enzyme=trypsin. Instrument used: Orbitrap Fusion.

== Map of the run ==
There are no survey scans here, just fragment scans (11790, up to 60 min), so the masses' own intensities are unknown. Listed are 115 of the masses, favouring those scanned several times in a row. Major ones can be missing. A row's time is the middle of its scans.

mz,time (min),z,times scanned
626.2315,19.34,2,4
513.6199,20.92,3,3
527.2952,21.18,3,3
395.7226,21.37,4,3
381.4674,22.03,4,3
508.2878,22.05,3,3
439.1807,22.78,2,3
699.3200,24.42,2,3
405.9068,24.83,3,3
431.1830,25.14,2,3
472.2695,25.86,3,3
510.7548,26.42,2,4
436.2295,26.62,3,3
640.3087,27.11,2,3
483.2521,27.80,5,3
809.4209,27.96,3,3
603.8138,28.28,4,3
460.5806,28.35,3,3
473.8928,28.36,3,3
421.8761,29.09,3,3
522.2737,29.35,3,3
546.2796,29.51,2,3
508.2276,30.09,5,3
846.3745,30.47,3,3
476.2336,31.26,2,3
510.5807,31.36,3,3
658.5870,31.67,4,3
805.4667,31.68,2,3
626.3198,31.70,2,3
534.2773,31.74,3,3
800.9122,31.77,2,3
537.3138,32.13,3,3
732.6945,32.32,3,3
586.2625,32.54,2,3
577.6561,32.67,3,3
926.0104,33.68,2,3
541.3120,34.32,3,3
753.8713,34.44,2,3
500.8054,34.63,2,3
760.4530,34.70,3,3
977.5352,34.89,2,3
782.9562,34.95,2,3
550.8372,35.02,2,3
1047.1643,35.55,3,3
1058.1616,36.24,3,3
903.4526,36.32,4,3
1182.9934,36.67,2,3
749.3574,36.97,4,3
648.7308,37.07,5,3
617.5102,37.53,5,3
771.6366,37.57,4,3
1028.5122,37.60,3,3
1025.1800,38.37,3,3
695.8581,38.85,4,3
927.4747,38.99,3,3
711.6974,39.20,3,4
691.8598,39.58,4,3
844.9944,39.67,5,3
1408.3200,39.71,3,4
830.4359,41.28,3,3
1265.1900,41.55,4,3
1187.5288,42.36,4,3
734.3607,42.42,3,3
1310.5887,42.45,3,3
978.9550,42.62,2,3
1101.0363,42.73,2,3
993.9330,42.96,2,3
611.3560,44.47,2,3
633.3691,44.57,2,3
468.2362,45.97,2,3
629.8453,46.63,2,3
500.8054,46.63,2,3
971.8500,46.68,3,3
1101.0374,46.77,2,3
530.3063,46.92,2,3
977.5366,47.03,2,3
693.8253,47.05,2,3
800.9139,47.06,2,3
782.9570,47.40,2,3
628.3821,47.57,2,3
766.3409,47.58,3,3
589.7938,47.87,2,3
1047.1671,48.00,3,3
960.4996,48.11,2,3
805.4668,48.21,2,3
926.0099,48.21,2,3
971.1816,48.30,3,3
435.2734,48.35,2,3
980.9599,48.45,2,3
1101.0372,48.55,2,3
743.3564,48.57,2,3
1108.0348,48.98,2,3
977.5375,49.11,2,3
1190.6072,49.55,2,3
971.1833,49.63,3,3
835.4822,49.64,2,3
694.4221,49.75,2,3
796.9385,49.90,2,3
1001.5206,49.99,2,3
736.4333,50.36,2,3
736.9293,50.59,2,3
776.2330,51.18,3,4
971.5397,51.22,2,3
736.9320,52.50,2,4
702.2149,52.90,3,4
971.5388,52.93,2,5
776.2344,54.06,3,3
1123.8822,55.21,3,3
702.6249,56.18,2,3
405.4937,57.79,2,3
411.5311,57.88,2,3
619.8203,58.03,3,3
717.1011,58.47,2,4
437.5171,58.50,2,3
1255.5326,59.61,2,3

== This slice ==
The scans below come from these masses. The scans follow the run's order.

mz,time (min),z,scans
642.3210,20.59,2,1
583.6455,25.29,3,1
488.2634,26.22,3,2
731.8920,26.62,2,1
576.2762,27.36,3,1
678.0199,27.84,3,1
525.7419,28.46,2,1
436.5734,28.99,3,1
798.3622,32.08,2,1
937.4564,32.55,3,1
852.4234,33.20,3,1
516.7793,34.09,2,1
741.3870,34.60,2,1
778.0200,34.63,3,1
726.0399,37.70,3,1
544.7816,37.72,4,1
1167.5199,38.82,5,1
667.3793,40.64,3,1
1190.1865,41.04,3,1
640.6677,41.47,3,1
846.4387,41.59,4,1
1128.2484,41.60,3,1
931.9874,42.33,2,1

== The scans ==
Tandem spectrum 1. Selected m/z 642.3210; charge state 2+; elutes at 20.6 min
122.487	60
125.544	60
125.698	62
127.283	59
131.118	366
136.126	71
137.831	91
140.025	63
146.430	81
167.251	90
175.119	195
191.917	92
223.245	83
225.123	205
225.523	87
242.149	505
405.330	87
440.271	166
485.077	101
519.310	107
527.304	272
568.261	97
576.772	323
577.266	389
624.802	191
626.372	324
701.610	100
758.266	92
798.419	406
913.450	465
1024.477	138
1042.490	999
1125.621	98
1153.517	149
Candidates, best first:
1. LQEDGDVSHKR	high, 99%
Interpreted peaks: 1042.490 [y9]; 242.149 [b2]; 913.450 [y8]; 798.419 [y7]; 577.266 [y10-NH3++]; 626.372 [y5]; 576.772 [y10-H2O++]; 527.304 [y4]; 225.123 [b2-NH3]; 175.119 [y1]; 440.271 [y3]; 1153.517 [y10-NH3]; 1024.477 [y9-H2O]

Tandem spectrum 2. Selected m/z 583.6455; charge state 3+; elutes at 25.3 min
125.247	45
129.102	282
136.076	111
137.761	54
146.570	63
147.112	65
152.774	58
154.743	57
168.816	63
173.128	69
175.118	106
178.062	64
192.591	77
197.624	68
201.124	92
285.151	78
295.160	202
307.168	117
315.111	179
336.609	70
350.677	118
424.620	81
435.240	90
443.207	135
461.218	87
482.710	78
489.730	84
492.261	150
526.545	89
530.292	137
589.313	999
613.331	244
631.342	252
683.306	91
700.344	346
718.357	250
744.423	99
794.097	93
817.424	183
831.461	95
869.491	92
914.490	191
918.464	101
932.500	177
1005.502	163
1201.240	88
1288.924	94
Candidates, best first:
1. KSSVQTLSTVEPGC(cam)KK	high, 99%
Interpreted peaks: 589.313 [y5]; 700.344 [y6-H2O]; 129.102 [y1-H2O]; 631.342 [b6]; 718.357 [y6]; 613.331 [b6-H2O]; 295.160 [y5++]; 914.490 [b9-H2O]; 817.424 [y7]; 315.111 [int PGC(cam)]; 932.500 [b9]; 1005.502 [y9]; 492.261 [y4]; 530.292 [b5]; 443.207 [int PGC(cam)K]; 350.677 [y6-H2O++]; 307.168 [b6-H2O++]; 918.464 [y8]; 744.423 [b7]; 831.461 [b8]; 201.124 [int LS]; 435.240 [y3]; 285.151 [b3-H2O]; 173.128 [int LS-CO]; 147.112 [y1]

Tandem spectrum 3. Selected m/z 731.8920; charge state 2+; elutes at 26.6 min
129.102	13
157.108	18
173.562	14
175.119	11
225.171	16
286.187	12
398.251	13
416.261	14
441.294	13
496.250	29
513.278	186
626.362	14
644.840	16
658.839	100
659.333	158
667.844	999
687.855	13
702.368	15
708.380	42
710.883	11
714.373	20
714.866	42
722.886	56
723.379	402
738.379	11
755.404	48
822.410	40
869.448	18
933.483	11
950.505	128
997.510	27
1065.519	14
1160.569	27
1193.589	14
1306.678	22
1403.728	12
Candidates, best first:
1. RLQDLENQYRK	high, 99%
Interpreted peaks: 723.379 [parent-NH3++]; 513.278 [b4]; 950.505 [y7]; 658.839 [b10++]; 722.886 [parent-H2O++]; 755.404 [b6]; 708.380 [y5]; 496.250 [b4-NH3]; 997.510 [b8]; 1160.569 [b9]; 1306.678 [y10]; 869.448 [b7]; 644.840 [y10-H2O++]; 1193.589 [y9]; 626.362 [b5]; 398.251 [b3]; 129.102 [y1-H2O]; 286.187 [y2-NH3]; 933.483 [y7-NH3]; 738.379 [b6-NH3]

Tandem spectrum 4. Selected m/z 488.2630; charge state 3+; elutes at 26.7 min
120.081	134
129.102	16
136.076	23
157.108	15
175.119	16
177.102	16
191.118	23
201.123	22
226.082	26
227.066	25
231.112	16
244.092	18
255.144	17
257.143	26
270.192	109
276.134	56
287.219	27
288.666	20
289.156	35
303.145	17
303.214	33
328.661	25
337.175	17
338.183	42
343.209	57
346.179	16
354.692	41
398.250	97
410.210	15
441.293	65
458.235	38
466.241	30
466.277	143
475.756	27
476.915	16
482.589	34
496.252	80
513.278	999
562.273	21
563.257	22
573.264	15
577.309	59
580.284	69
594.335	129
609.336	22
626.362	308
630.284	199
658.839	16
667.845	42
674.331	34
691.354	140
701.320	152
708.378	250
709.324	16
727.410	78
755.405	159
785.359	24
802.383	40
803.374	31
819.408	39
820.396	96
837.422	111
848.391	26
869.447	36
Same neutral mass as scan 3, at another charge and at about the same time. Recurring here: that scan's b3, b4, b5, b6, b7, b10++ and y5.
Candidates, best first:
1. RLQDLENQYRK	high, 99%
Interpreted peaks: 513.278 [b4]; 626.362 [b5]; 708.378 [y5]; 755.405 [b6]; 466.277 [y3]; 691.354 [y5-NH3]; 594.335 [y4]; 837.422 [y6]; 270.192 [b2]; 398.250 [b3]; 820.396 [y6-NH3]; 496.252 [b4-NH3]; 727.410 [a6]; 577.309 [y4-NH3]; 354.692 [y5++]; 819.408 [y6-H2O]; 869.447 [b7]; 289.156 [y4-NH3++]; 482.589 [parent-NH3+++]; 303.214 [y2]; 475.756 [y7++]; 257.143 [b4++]; 191.118 [b3-NH3++]; 136.076 [immonium Y]; 609.336 [b5-NH3]; 562.273 [int NQYR]; 244.092 [int QD]; 346.179 [y5-NH3++]; 658.839 [b10++]; 129.102 [y1-H2O]; 410.210 [y6-H2O++]

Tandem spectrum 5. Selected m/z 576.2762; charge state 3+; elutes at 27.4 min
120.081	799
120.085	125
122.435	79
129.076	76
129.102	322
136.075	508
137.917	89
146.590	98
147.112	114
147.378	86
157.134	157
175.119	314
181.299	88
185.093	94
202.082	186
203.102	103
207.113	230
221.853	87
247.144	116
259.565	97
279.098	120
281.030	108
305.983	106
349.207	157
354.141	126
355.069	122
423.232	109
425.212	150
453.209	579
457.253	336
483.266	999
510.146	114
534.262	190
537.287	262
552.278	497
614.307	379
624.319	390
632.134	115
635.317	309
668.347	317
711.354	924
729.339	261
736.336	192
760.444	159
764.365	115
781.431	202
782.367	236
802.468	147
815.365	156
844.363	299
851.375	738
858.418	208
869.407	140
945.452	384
Candidates, best first:
1. HSEVVTESFSSSTTTK	high, 99%
Interpreted peaks: 711.354 [y7]; 120.081 [immonium F]; 453.209 [b4]; 552.278 [b5]; 624.319 [y6]; 945.452 [y9]; 129.102 [y1-H2O]; 635.317 [b6-H2O]; 537.287 [y5]; 782.367 [b7]; 858.418 [y8]; 534.262 [b5-H2O]; 349.207 [y3]; 425.212 [a4]; 869.407 [b8]; 354.141 [b3]; 147.112 [y1]; 203.102 [int TT]; 185.093 [int TT-H2O]

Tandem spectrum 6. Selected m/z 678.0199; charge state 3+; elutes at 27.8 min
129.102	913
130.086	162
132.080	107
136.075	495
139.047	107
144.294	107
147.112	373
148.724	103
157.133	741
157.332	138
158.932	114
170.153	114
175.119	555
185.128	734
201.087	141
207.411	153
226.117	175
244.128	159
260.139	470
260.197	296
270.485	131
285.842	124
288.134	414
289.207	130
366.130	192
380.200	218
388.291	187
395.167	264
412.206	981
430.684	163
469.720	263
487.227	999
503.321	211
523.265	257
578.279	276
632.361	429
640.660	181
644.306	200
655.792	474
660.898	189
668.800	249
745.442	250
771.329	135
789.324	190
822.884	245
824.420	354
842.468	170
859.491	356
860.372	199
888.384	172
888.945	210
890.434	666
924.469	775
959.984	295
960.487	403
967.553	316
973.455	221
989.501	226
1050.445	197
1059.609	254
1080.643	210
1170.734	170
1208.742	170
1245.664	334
Candidates, best first:
1. LAAEHQHGEVTNLEDKIK	high, 99%
Interpreted peaks: 487.227 [b9++]; 129.102 [y1-H2O]; 924.469 [y16++]; 157.133 [a2]; 185.128 [b2]; 632.361 [y5]; 960.487 [y17++ isotope]; 147.112 [y1]; 859.491 [y7]; 824.420 [y14++]; 1245.664 [y11]; 260.197 [y2]; 959.984 [y17++]; 578.279 [b11-H2O++]; 395.167 [int EHQ]; 1059.609 [y9]; 745.442 [y6]; 822.884 [b15++]; 973.455 [b9]; 503.321 [y4]; 888.945 [y15++]; 644.306 [b12++]; 388.291 [y3]; 842.468 [y7-NH3]; 130.086 [y1-NH3]; 244.128 [int DK]; 201.087 [int AE]

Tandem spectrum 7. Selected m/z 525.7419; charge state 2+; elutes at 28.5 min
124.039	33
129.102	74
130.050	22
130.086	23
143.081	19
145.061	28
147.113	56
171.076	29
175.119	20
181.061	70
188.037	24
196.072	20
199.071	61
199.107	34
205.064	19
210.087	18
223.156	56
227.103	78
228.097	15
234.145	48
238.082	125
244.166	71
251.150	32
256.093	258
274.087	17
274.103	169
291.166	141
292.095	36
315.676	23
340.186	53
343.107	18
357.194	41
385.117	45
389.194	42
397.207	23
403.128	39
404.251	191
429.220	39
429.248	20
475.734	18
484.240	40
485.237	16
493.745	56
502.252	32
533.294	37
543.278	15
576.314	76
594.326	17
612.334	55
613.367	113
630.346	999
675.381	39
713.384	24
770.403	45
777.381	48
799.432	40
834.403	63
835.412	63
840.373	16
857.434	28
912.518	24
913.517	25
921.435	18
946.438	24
Candidates, best first:
1. (ac)-SSGM(ox)PELGSK	high, 99%
Interpreted peaks: 630.346 [y6]; 256.093 [b3-H2O]; 404.251 [y4]; 274.103 [b3]; 291.166 [y3]; 227.103 [int PE]; 129.102 [y1-H2O]; 834.403 [y8]; 199.071 [b2-H2O]; 493.745 [parent-CH4SO++]; 147.113 [y1]; 612.334 [y6-H2O]; 340.186 [int PEL]; 234.145 [y2]; 777.381 [y7]; 770.403 [y8-CH4SO]; 389.194 [y7++]; 357.194 [y7-CH4SO++]; 484.240 [int PELGS]; 403.128 [b4-H2O]; 533.294 [y5]; 292.095 [int SGM(ox)]; 199.107 [int PE-CO]; 857.434 [y9-CH4SO]; 145.061 [int SG]; 713.384 [y7-CH4SO]; 397.207 [int PELG]; 315.676 [y6++]; 130.086 [y1-NH3]; 130.050 [b1]; 205.064 [int GM(ox)]; 921.435 [y9]; 274.087 [int SGM(ox)-H2O]; 840.373 [b9-CH4SO]
Looks chimeric with: NTC(cam)VFGGAPK, 2+, precursor 525.76. Ions: 244.166 [y2]; 429.248 [y5]; 576.314 [y6]; 675.381 [y7]; 835.412 [y8]

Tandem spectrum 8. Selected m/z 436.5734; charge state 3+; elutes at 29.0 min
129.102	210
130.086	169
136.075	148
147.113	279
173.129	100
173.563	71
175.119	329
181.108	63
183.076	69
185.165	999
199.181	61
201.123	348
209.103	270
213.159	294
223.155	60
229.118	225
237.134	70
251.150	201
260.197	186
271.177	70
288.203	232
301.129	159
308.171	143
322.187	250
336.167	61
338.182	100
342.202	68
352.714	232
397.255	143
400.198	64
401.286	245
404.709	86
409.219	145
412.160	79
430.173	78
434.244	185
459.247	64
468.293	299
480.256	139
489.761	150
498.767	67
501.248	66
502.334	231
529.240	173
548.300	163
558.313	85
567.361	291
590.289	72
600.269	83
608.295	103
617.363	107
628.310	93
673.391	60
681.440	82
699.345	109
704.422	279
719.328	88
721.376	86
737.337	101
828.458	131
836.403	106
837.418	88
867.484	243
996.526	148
Candidates, best first:
1. ASIHAPNDTIIR	high, 99%
Interpreted peaks: 175.119 [y1]; 401.286 [y3]; 288.203 [y2]; 502.334 [y4]; 409.219 [b4]; 480.256 [b5]; 828.458 [y7]; 617.363 [y5]; 271.177 [y2-NH3]
Looks chimeric with: VLVEYHVAHLK, 3+, precursor 436.59. Ions: 147.113 [y1]; 213.159 [b2]; 260.197 [y2]; 397.255 [y3]; 468.293 [y4]; 567.361 [y5]; 704.422 [y6]; 867.484 [y7]; 996.526 [y8]

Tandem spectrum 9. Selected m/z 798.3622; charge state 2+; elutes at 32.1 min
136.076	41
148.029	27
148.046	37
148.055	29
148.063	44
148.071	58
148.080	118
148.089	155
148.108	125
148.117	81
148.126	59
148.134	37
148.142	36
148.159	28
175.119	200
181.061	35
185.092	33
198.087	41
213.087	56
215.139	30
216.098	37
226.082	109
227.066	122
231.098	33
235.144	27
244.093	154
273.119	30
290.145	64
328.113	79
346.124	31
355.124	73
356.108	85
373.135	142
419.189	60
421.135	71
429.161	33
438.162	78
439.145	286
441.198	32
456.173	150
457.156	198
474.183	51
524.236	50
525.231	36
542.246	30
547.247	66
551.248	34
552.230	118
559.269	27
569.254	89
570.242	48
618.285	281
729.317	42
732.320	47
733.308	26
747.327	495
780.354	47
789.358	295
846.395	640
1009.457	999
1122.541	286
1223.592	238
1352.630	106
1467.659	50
Candidates, best first:
1. QDETLYVEAQEDR	high, 99%
Interpreted peaks: 1009.457 [y8]; 846.395 [y7]; 747.327 [y6]; 789.358 [parent-H2O++]; 1122.541 [y9]; 618.285 [y5]; 1223.592 [y10]; 175.119 [y1]; 457.156 [b4-NH3]; 244.093 [b2]; 456.173 [b4-H2O]; 373.135 [b3]; 227.066 [b2-NH3]; 226.082 [b2-H2O]; 1352.630 [y11]; 569.254 [b5-H2O]; 356.108 [b3-NH3]; 328.113 [int DET-H2O]; 355.124 [b3-H2O]; 547.247 [y4]; 290.145 [y2]; 419.189 [y3]; 213.087 [int ET-H2O]; 474.183 [b4]; 1467.659 [y12]; 570.242 [b5-NH3]; 732.320 [b6-H2O]; 729.317 [y6-H2O]; 136.076 [immonium Y]; 216.098 [a2]; 231.098 [int ET]; 346.124 [int DET]; 273.119 [y2-NH3]; 215.139 [int TL]; 733.308 [b6-NH3]

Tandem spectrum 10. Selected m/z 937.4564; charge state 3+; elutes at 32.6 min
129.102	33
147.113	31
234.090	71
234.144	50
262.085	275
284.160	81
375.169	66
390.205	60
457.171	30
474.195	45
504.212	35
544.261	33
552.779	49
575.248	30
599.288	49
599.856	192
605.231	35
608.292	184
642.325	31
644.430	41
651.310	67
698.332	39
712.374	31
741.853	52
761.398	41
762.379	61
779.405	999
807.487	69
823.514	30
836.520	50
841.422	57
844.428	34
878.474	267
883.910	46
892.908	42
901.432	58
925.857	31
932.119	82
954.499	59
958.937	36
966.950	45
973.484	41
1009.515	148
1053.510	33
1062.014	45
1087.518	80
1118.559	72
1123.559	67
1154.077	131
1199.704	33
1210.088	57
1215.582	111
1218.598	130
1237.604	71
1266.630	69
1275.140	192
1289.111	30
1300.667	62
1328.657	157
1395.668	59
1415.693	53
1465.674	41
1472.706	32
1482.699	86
Candidates, best first:
1. TC(cam)LEALRENQISGTNNMVPYRESK	high, 99%
Interpreted peaks: 779.405 [y6]; 262.085 [b2]; 878.474 [y7]; 1275.140 [y22++]; 608.292 [b10++]; 1328.657 [b11]; 1009.515 [y8]; 1154.077 [y20++]; 1218.598 [y21++]; 1215.582 [b10]; 1482.699 [y13]; 1087.518 [b9]; 1118.559 [y19++]; 1237.604 [y10]; 234.090 [a2]; 1266.630 [y22-NH3++]; 1123.559 [y9]; 375.169 [b3]; 1300.667 [a11]; 762.379 [y6-NH3]; 390.205 [y6++]; 1395.668 [y12]; 901.432 [b16++]; 1210.088 [y21-NH3++]; 1415.693 [b12]; 741.853 [y13++]; 234.144 [y2]; 599.288 [b10-H2O++]; 966.950 [b17++]; 1062.014 [y18++]; 892.908 [b16-NH3++]; 973.484 [b8]; 761.398 [y6-H2O]; 1465.674 [y13-NH3]; 698.332 [y12++]; 504.212 [b4]; 844.428 [b7]; 129.102 [y1-H2O]; 1053.510 [y18-NH3++]; 544.261 [b9++]; 1472.706 [b13]; 147.113 [y1]; 575.248 [b5]; 1289.111 [b22++]

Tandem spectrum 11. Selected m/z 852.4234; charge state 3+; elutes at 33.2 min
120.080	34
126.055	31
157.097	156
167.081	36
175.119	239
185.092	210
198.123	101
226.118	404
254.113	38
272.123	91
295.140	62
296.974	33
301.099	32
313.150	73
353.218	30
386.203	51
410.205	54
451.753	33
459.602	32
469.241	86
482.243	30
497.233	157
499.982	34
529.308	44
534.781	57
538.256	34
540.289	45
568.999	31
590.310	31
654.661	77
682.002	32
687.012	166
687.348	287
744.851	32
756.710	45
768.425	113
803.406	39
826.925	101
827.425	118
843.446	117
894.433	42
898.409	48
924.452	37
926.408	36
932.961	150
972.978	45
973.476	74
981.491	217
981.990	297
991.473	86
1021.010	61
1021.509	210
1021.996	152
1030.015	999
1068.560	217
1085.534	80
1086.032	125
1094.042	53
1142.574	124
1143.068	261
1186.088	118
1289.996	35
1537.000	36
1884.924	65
Candidates, best first:
1. SPSPQPPPDRNWQPQGFVLHDR	high, 99%
Interpreted peaks: 1030.015 [y17++]; 226.118 [int PQ]; 981.990 [y16++ isotope]; 1143.068 [y19++ isotope]; 175.119 [y1]; 981.491 [y16++]; 1068.560 [y9]; 185.092 [b2]; 1021.509 [y17-NH3++]; 497.233 [b5]; 157.097 [a2]; 932.961 [y15++]; 1086.032 [y18-NH3++ isotope]; 1142.574 [y19++]; 827.425 [y13++ isotope]; 1186.088 [y20++]; 843.446 [y7]; 768.425 [y6-H2O]; 826.925 [y13++]; 198.123 [int PQ-CO]; 272.123 [b3]; 469.241 [a5]; 1085.534 [y18-NH3++]; 973.476 [y16-NH3++ isotope]; 313.150 [int SPQ]; 295.140 [int SPQ-H2O]; 1021.010 [y17-H2O++]; 534.781 [y9++]; 410.205 [int PSPQ]; 1094.042 [y18++]; 972.978 [y16-NH3++]; 540.289 [y4]; 254.113 [b3-H2O]; 924.452 [y15-NH3++]; 167.081 [b2-H2O]; 120.080 [immonium F]

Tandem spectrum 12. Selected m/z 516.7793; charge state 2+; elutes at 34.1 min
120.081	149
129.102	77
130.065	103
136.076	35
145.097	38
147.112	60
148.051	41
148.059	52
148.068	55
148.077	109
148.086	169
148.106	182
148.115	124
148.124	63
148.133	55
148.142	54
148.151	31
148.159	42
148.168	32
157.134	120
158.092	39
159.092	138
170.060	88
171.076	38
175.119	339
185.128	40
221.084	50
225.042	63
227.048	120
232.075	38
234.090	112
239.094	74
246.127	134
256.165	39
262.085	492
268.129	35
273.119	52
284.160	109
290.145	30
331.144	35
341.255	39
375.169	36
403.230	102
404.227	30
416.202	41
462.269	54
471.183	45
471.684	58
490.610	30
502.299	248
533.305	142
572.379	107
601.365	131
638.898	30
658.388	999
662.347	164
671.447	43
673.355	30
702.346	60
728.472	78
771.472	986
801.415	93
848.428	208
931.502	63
Candidates, best first:
1. TC(cam)LGVVLDR	high, 99%
Interpreted peaks: 658.388 [y6]; 771.472 [y7]; 262.085 [b2]; 175.119 [y1]; 502.299 [y4]; 601.365 [y5]; 234.090 [a2]; 403.230 [y3]; 931.502 [y8]; 273.119 [y2-NH3]; 256.165 [int GVV]; 158.092 [y1-NH3]; 375.169 [b3]; 331.144 [int C(cam)LG]; 290.145 [y2]

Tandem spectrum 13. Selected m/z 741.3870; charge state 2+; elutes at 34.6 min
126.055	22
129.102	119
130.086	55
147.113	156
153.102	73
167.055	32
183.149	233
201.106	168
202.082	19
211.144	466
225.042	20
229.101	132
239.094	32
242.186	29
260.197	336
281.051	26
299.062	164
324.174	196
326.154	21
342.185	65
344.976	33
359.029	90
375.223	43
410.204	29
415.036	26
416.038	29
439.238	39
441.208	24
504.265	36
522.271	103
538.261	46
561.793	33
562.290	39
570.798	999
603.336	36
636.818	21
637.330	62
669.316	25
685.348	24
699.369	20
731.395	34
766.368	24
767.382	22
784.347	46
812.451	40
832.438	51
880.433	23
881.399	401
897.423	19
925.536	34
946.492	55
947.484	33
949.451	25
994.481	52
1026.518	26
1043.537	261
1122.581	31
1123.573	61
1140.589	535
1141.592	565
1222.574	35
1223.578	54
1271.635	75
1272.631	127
Candidates, best first:
1. LPMPPNTQVEDLK	high, 99%
Interpreted peaks: 570.798 [y10++]; 1141.592 [y10 isotope]; 1140.589 [y10]; 211.144 [b2]; 260.197 [y2]; 1043.537 [y9]; 183.149 [a2]; 324.174 [b3-H2O]; 201.106 [int PM-CO]; 147.113 [y1]; 229.101 [int PM]; 129.102 [y1-H2O]; 522.271 [y9++]; 1271.635 [y11]; 342.185 [b3]; 637.330 [int PPNTQV]; 1123.573 [y10-NH3]; 946.492 [y8]; 130.086 [y1-NH3]; 832.438 [y7]; 538.261 [int PPNTQ]; 375.223 [y3]; 562.290 [y10-NH3++]; 439.238 [b4]; 603.336 [y5]; 504.265 [y4]; 1222.574 [b11]; 731.395 [y6]; 561.793 [y10-H2O++]; 1122.581 [y10-H2O]; 410.204 [int PPNT]; 242.186 [y2-H2O]; 1026.518 [y9-NH3]; 669.316 [int PNTQVE]; 441.208 [int PNTQ]; 326.154 [int PMP]

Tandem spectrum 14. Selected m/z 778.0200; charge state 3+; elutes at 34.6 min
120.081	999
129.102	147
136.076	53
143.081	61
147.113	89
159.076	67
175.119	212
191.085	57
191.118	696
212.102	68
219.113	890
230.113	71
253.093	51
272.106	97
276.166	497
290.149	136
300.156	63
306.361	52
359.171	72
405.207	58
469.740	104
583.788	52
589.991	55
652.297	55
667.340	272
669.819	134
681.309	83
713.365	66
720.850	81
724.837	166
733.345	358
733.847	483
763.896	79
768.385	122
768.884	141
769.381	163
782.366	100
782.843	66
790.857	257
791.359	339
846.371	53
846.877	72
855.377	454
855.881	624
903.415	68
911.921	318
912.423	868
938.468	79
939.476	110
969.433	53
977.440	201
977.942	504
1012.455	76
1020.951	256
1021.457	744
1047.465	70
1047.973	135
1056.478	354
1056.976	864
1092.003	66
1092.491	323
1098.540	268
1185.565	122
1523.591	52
Candidates, best first: none found

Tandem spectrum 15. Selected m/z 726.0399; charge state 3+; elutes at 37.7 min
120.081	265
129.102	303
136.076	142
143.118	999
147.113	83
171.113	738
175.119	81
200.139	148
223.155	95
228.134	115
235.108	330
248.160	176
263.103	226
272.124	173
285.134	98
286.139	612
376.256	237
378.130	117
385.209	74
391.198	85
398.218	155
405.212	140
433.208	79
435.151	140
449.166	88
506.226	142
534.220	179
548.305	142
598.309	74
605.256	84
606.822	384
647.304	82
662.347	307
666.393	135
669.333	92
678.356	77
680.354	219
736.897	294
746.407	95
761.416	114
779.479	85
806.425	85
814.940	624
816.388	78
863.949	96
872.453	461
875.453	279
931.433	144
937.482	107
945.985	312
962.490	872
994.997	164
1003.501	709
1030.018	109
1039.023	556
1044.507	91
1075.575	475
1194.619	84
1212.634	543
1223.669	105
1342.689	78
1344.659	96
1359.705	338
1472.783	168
Candidates, best first:
1. VADFDGVLFHISNVNGDKTK	high, 99%
Interpreted peaks: 143.118 [a2]; 962.490 [y9]; 171.113 [b2]; 1003.501 [y18++]; 814.940 [y15++]; 286.139 [b3]; 1039.023 [y19++]; 1212.634 [y11]; 1075.575 [y10]; 872.453 [y16++]; 606.822 [y11++]; 1359.705 [y12]; 235.108 [int DF-CO]; 945.985 [y17++]; 662.347 [y6]; 129.102 [y1-H2O]; 736.897 [y13++]; 875.453 [y8]; 120.081 [immonium F]; 376.256 [y3]; 263.103 [int DF]; 680.354 [y12++]; 248.160 [y2]; 272.124 [int DGV]; 1472.783 [y13]; 994.997 [y18-NH3++]; 398.218 [int LFH]; 548.305 [y5]; 435.151 [int DFDG]; 405.212 [a4]; 378.130 [int DFD]; 761.416 [y7]; 1030.018 [y19-H2O++]; 937.482 [y17-NH3++]; 285.134 [int FH]; 863.949 [y16-NH3++]; 669.333 [y18+++]; 449.166 [int ADFD]; 806.425 [y15-NH3++]; 605.256 [b6]; 1194.619 [y11-H2O]; 147.113 [y1]; 433.208 [b4]; 385.209 [int DGVL]; 598.309 [y11-NH3++]

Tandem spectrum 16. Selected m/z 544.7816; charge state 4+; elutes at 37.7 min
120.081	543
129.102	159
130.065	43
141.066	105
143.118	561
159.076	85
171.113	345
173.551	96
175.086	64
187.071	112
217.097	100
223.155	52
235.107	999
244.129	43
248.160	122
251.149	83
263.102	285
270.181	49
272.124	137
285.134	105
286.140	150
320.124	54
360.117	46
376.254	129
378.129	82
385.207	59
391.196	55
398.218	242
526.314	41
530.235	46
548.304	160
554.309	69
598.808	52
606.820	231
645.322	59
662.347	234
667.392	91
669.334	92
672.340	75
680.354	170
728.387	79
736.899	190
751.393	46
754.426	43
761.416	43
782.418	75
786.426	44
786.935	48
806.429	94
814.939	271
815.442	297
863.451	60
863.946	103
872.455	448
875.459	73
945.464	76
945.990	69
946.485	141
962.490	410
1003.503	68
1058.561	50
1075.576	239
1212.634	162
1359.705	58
The same neutral mass as scan 15, at another charge and at about the same time. Recurring here: that scan's y12, y12++, y13++, y15++, y16++, y17++, y18++ and y18+++.
Candidates, best first:
1. VADFDGVLFHISNVNGDKTK	high, 99%
Interpreted peaks: 235.107 [int DF-CO]; 143.118 [a2]; 120.081 [immonium F]; 872.455 [y16++]; 962.490 [y9]; 171.113 [b2]; 815.442 [y15++ isotope]; 263.102 [int DF]; 814.939 [y15++]; 398.218 [int LFH]; 1075.576 [y10]; 662.347 [y6]; 606.820 [y11++]; 736.899 [y13++]; 680.354 [y12++]; 1212.634 [y11]; 548.304 [y5]; 129.102 [y1-H2O]; 286.140 [b3]; 946.485 [y17++ isotope]; 272.124 [int DGV]; 376.254 [y3]; 248.160 [y2]; 187.071 [int AD]; 285.134 [int FH]; 863.946 [y16-NH3++]; 806.429 [y15-NH3++]; 669.334 [y18+++]; 159.076 [int AD-CO]; 251.149 [int HI]; 378.129 [int DFD]; 728.387 [y13-NH3++]; 945.464 [y9-NH3]; 875.459 [y8]; 945.990 [y17++]; 1003.503 [y18++]; 863.451 [y16-H2O++]; 385.207 [int DGVL]; 645.322 [y6-NH3]; 1359.705 [y12]; 320.124 [int FDG]; 223.155 [int HI-CO]; 598.808 [b11-H2O++]; 270.181 [int GVL]; 786.935 [y14++ isotope]; 786.426 [y14++]; 244.129 [int DK]; 761.416 [y7]

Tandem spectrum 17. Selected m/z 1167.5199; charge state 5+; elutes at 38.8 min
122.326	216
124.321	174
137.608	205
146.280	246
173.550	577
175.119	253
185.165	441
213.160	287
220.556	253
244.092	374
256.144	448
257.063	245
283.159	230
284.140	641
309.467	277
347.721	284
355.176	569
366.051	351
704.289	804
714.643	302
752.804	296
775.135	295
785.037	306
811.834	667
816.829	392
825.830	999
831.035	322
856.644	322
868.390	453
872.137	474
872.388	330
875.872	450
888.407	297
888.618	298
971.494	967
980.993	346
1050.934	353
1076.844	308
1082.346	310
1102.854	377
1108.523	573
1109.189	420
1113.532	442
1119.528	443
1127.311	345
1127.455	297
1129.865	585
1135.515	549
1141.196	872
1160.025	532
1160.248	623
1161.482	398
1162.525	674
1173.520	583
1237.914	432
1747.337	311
Candidates, best first: none found

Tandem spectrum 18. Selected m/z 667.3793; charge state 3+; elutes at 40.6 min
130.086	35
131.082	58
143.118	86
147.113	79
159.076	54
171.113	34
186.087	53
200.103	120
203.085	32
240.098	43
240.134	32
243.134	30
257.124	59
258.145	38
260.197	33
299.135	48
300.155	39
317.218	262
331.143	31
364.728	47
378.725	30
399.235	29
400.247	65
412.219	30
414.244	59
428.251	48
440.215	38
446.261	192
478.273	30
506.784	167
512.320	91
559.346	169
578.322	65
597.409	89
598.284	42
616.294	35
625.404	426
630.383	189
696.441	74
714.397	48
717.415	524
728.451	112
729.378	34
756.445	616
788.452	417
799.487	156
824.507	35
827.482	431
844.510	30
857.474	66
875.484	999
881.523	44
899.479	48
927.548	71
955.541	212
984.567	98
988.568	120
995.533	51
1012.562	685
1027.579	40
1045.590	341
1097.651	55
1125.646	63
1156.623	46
Candidates, best first:
1. LRELLMAQGLSASALEGLK	high, 99%
Interpreted peaks: 875.484 [y9]; 1012.562 [b9]; 756.445 [b6]; 717.415 [y7]; 827.482 [b7]; 625.404 [b5]; 788.452 [y8]; 1045.590 [y11]; 317.218 [y3]; 955.541 [b8]; 446.261 [y4]; 630.383 [y6]; 559.346 [y5]; 506.784 [b9++]; 799.487 [a7]; 200.103 [int AQ]; 988.568 [y10]; 728.451 [a6]; 984.567 [a9]; 512.320 [b4]; 597.409 [a5]; 143.118 [int GL-CO]; 147.113 [y1]; 927.548 [a8]; 857.474 [y9-H2O]; 578.322 [y12-H2O++]; 1125.646 [b10]; 257.124 [int AQG]; 414.244 [b7++]; 131.082 [int SA-CO]; 1097.651 [a10]; 159.076 [int SA]; 186.087 [int QG]; 995.533 [b9-NH3]; 428.251 [y4-H2O]; 1156.623 [y12-NH3]; 1027.579 [y11-H2O]; 300.155 [int LEG]; 258.145 [int GLS]; 130.086 [y1-NH3]; 171.113 [int GL]; 260.197 [y2]; 240.134 [int GLS-H2O]; 203.085 [int MA]; 331.143 [int MAQ]; 378.725 [b6++]; 478.273 [b8++]; 243.134 [int EL]; 399.235 [b3]

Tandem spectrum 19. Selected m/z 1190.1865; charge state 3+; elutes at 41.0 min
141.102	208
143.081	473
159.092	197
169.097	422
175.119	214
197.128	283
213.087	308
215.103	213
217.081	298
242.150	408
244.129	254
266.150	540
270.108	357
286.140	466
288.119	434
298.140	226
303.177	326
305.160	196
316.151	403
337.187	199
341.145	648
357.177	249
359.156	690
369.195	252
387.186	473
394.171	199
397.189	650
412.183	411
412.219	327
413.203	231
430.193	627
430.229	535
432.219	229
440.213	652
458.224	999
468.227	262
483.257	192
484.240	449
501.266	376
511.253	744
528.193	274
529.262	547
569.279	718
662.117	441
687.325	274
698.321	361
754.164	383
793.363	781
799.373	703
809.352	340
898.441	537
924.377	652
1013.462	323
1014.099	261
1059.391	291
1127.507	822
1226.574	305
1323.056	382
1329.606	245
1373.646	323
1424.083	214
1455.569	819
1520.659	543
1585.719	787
Candidates, best first:
1. AATDVAPPAMPEADDWETDPDFVNDVTEHEQR	high, 99%
Interpreted peaks: 458.224 [b5]; 1127.507 [y9]; 1585.719 [y13]; 793.363 [y13++]; 511.253 [b6-H2O]; 569.279 [y4]; 799.373 [y6]; 359.156 [b4]; 440.213 [b5-H2O]; 397.189 [int PPAM]; 341.145 [b4-H2O]; 430.193 [int NDVT]; 529.262 [b6]; 1520.659 [y26++]; 266.150 [int APP]; 898.441 [y7]; 430.229 [a5]; 387.186 [int ATDV]; 143.081 [b2]; 286.140 [int DVA]; 288.119 [int ATD]; 169.097 [int AP]; 316.151 [int TDV]; 501.266 [a6]; 698.321 [y5]; 270.108 [int ATD-H2O]; 303.177 [y2]; 1013.462 [y8]; 1373.646 [y11]; 213.087 [int DP]; 1226.574 [y10]; 217.081 [int TD]; 528.193 [int PEADD]; 687.325 [y11++]; 244.129 [b3]; 432.219 [y3]; 298.140 [int PEA]; 175.119 [y1]; 215.103 [int DV]; 141.102 [int AP-CO]; 337.187 [int APPA]; 159.092 [immonium W]

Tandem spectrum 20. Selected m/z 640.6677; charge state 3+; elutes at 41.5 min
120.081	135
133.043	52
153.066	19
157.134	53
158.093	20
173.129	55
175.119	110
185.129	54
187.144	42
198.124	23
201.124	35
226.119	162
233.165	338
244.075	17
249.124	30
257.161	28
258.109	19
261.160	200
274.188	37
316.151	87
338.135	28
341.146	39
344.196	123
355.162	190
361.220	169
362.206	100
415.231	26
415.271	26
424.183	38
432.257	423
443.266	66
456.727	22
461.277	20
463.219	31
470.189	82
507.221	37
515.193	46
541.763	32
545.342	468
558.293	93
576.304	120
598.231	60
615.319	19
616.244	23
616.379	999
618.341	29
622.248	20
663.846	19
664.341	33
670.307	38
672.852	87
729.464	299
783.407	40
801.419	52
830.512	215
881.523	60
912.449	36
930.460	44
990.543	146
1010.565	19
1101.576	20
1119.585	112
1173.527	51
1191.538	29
Candidates, best first:
1. LFTVDPQEC(cam)TIALASVR	high, 99%
Interpreted peaks: 616.379 [y6]; 545.342 [y5]; 432.257 [y4]; 233.165 [a2]; 729.464 [y7]; 830.512 [y8]; 261.160 [b2]; 355.162 [int PQE]; 361.220 [y3]; 226.119 [int PQ]; 990.543 [y9]; 120.081 [immonium F]; 344.196 [b3-H2O]; 576.304 [b5]; 1119.585 [y10]; 175.119 [y1]; 362.206 [b3]; 558.293 [b5-H2O]; 316.151 [int TVD]; 672.852 [y12++]; 470.189 [int DPQE]; 443.266 [b4-H2O]; 173.129 [int TV-CO]; 185.129 [int IA]; 157.134 [int IA-CO]; 801.419 [b7]; 133.043 [immonium C(cam)]; 1173.527 [b10-H2O]; 515.193 [int PQEC(cam)]; 930.460 [b8]; 783.407 [b7-H2O]; 341.146 [int DPQ]; 274.188 [y2]; 912.449 [b8-H2O]; 201.124 [int TV]; 664.341 [y12-NH3++]; 463.219 [int FTVD]; 249.124 [int FT]; 1191.538 [b10]; 257.161 [y2-NH3]; 415.231 [y4-NH3]; 198.124 [int PQ-CO]; 616.244 [int PQEC(cam)T]; 1101.576 [y10-H2O]; 461.277 [b4]; 158.093 [y1-NH3]; 663.846 [y12-H2O++]; 615.319 [y11-H2O++]; 258.109 [int QE]

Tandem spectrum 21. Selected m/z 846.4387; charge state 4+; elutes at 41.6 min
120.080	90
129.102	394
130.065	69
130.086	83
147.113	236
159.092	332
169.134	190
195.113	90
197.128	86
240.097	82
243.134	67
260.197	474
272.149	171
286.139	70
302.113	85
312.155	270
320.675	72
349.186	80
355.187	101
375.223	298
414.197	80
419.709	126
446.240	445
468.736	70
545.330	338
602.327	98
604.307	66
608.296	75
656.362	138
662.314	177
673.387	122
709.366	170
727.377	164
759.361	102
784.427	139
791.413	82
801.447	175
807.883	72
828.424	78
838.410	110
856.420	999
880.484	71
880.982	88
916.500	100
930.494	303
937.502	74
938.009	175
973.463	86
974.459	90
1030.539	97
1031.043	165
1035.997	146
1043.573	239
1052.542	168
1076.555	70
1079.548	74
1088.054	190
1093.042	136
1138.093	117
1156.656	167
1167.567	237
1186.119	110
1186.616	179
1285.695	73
Candidates, best first:
1. GVPPPPGPPSEPVDWNFAQKELLEQQGIDIK	high, 99%
Interpreted peaks: 260.197 [y2]; 446.240 [int PPPPG]; 129.102 [a2]; 545.330 [y5]; 159.092 [immonium W]; 930.494 [y8]; 375.223 [y3]; 312.155 [int PVD]; 1043.573 [y9]; 147.113 [y1]; 169.134 [int VP-CO]; 1088.054 [y18++]; 1186.616 [y20++ isotope]; 801.447 [y7]; 1156.656 [y10]; 1031.043 [y17++ isotope]; 784.427 [y7-NH3]; 656.362 [y6-NH3]; 673.387 [y6]; 1186.119 [y20++]; 602.327 [b7]; 1030.539 [y17++]; 195.113 [int PP]; 120.080 [immonium F]; 880.982 [y15++ isotope]; 197.128 [int VP]; 302.113 [int DW]; 130.086 [y1-NH3]; 414.197 [int QGID]; 349.186 [int PPPG]; 937.502 [y16++]; 1079.548 [y18-NH3++]; 1285.695 [y11]; 880.484 [y15++]; 286.139 [int GID]; 243.134 [int EL]

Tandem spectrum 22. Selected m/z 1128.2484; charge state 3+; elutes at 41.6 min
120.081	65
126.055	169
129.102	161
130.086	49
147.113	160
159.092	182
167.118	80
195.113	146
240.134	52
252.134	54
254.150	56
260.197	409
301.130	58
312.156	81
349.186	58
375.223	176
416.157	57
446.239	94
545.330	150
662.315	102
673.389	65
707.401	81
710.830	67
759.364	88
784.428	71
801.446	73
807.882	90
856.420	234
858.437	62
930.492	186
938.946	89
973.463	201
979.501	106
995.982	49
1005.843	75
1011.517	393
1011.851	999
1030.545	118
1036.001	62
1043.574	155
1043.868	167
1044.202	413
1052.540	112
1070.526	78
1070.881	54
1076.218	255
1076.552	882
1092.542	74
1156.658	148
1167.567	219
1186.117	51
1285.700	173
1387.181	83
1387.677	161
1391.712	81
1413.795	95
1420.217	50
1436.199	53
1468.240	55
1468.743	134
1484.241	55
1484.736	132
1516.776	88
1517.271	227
The same neutral mass as scan 21, at another charge and at about the same time. The peaks in common include scan 21's y6, y7, y8, y9, y10, y11, y17++ and y20++.
Candidates, best first:
1. GVPPPPGPPSEPVDWNFAQKELLEQQGIDIK	high, 99%
Interpreted peaks: 1076.552 [y29+++ isotope]; 1044.202 [y28+++ isotope]; 260.197 [y2]; 1076.218 [y29+++]; 1517.271 [y27++ isotope]; 930.492 [y8]; 159.092 [immonium W]; 375.223 [y3]; 1285.700 [y11]; 1043.868 [y28+++]; 129.102 [a2]; 147.113 [y1]; 1043.574 [y9]; 545.330 [y5]; 1156.658 [y10]; 1468.743 [y26++ isotope]; 1030.545 [y17++]; 1413.795 [y12]; 446.239 [int PPPPG]; 1516.776 [y27++]; 312.156 [int PVD]; 707.401 [y12++]; 801.446 [y7]; 120.081 [immonium F]; 673.389 [y6]; 349.186 [int PPPG]; 416.157 [int DWN]; 254.150 [b3]; 1468.240 [y26++]; 252.134 [int PPG]; 1186.117 [y20++]; 130.086 [y1-NH3]

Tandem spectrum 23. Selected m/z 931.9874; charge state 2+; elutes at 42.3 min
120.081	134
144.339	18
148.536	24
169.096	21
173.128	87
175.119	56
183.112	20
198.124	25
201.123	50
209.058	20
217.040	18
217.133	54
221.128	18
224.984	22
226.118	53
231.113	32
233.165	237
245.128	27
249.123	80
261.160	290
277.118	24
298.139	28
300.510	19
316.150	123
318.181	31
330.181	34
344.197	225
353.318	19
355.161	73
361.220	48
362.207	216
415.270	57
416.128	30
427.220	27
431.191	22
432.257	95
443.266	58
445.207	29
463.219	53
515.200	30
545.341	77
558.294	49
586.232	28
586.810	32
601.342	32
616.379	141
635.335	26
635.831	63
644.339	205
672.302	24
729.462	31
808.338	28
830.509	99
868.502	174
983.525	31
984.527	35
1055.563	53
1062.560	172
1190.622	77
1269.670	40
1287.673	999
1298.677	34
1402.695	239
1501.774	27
Against scan 20, this peptide measures about 57.02 Da lighter. Recurring here: that scan's b3, y1, y3, y4, y5, y6, y7 and y8. Shifted by that mass, divided by the ion's charge: that scan's y10 to 1062.560, y12++ to 644.339.
Candidates, best first:
1. LFTVDPQECTIALASVR	high, 99%
Interpreted peaks: 1287.673 [y12]; 261.160 [b2]; 1402.695 [y13]; 233.165 [a2]; 344.197 [b3-H2O]; 362.207 [b3]; 644.339 [y12++]; 1062.560 [y10]; 616.379 [y6]; 120.081 [immonium F]; 316.150 [int TVD]; 830.509 [y8]; 432.257 [y4]; 173.128 [int TV-CO]; 249.123 [int FT]; 545.341 [y5]; 1190.622 [y11]; 355.161 [int PQE]; 635.831 [y12-NH3++]; 443.266 [b4-H2O]; 175.119 [y1]; 463.219 [int FTVD]; 226.118 [int PQ]; 201.123 [int TV]; 558.294 [b5-H2O]; 361.220 [y3]; 1269.670 [y12-H2O]; 231.113 [int FT-H2O]; 586.810 [y11-H2O++]; 729.462 [y7]; 298.139 [int TVD-H2O]; 1501.774 [y14]; 635.335 [y12-H2O++]; 198.124 [int PQ-CO]; 672.302 [int PQECTI]; 183.112 [int TV-H2O]; 221.128 [int FT-CO]

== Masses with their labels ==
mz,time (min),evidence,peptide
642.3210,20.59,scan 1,LQEDGDVSHKR
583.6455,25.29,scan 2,KSSVQTLSTVEPGC(cam)KK
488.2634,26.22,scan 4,RLQDLENQYRK
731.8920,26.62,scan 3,RLQDLENQYRK
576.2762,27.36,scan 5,HSEVVTESFSSSTTTK
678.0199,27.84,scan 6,LAAEHQHGEVTNLEDKIK
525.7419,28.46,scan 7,(ac)-SSGM(ox)PELGSK
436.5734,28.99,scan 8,ASIHAPNDTIIR
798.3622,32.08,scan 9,QDETLYVEAQEDR
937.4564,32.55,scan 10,TC(cam)LEALRENQISGTNNMVPYRESK
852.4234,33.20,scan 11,SPSPQPPPDRNWQPQGFVLHDR
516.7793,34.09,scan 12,TC(cam)LGVVLDR
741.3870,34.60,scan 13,LPMPPNTQVEDLK
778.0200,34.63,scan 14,unknown
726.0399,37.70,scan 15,VADFDGVLFHISNVNGDKTK
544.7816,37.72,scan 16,VADFDGVLFHISNVNGDKTK
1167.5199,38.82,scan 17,unknown
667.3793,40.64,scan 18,LRELLMAQGLSASALEGLK
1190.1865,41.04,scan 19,AATDVAPPAMPEADDWETDPDFVNDVTEHEQR
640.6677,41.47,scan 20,LFTVDPQEC(cam)TIALASVR
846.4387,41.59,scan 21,GVPPPPGPPSEPVDWNFAQKELLEQQGIDIK
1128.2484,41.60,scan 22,GVPPPPGPPSEPVDWNFAQKELLEQQGIDIK
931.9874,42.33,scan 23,LFTVDPQECTIALASVR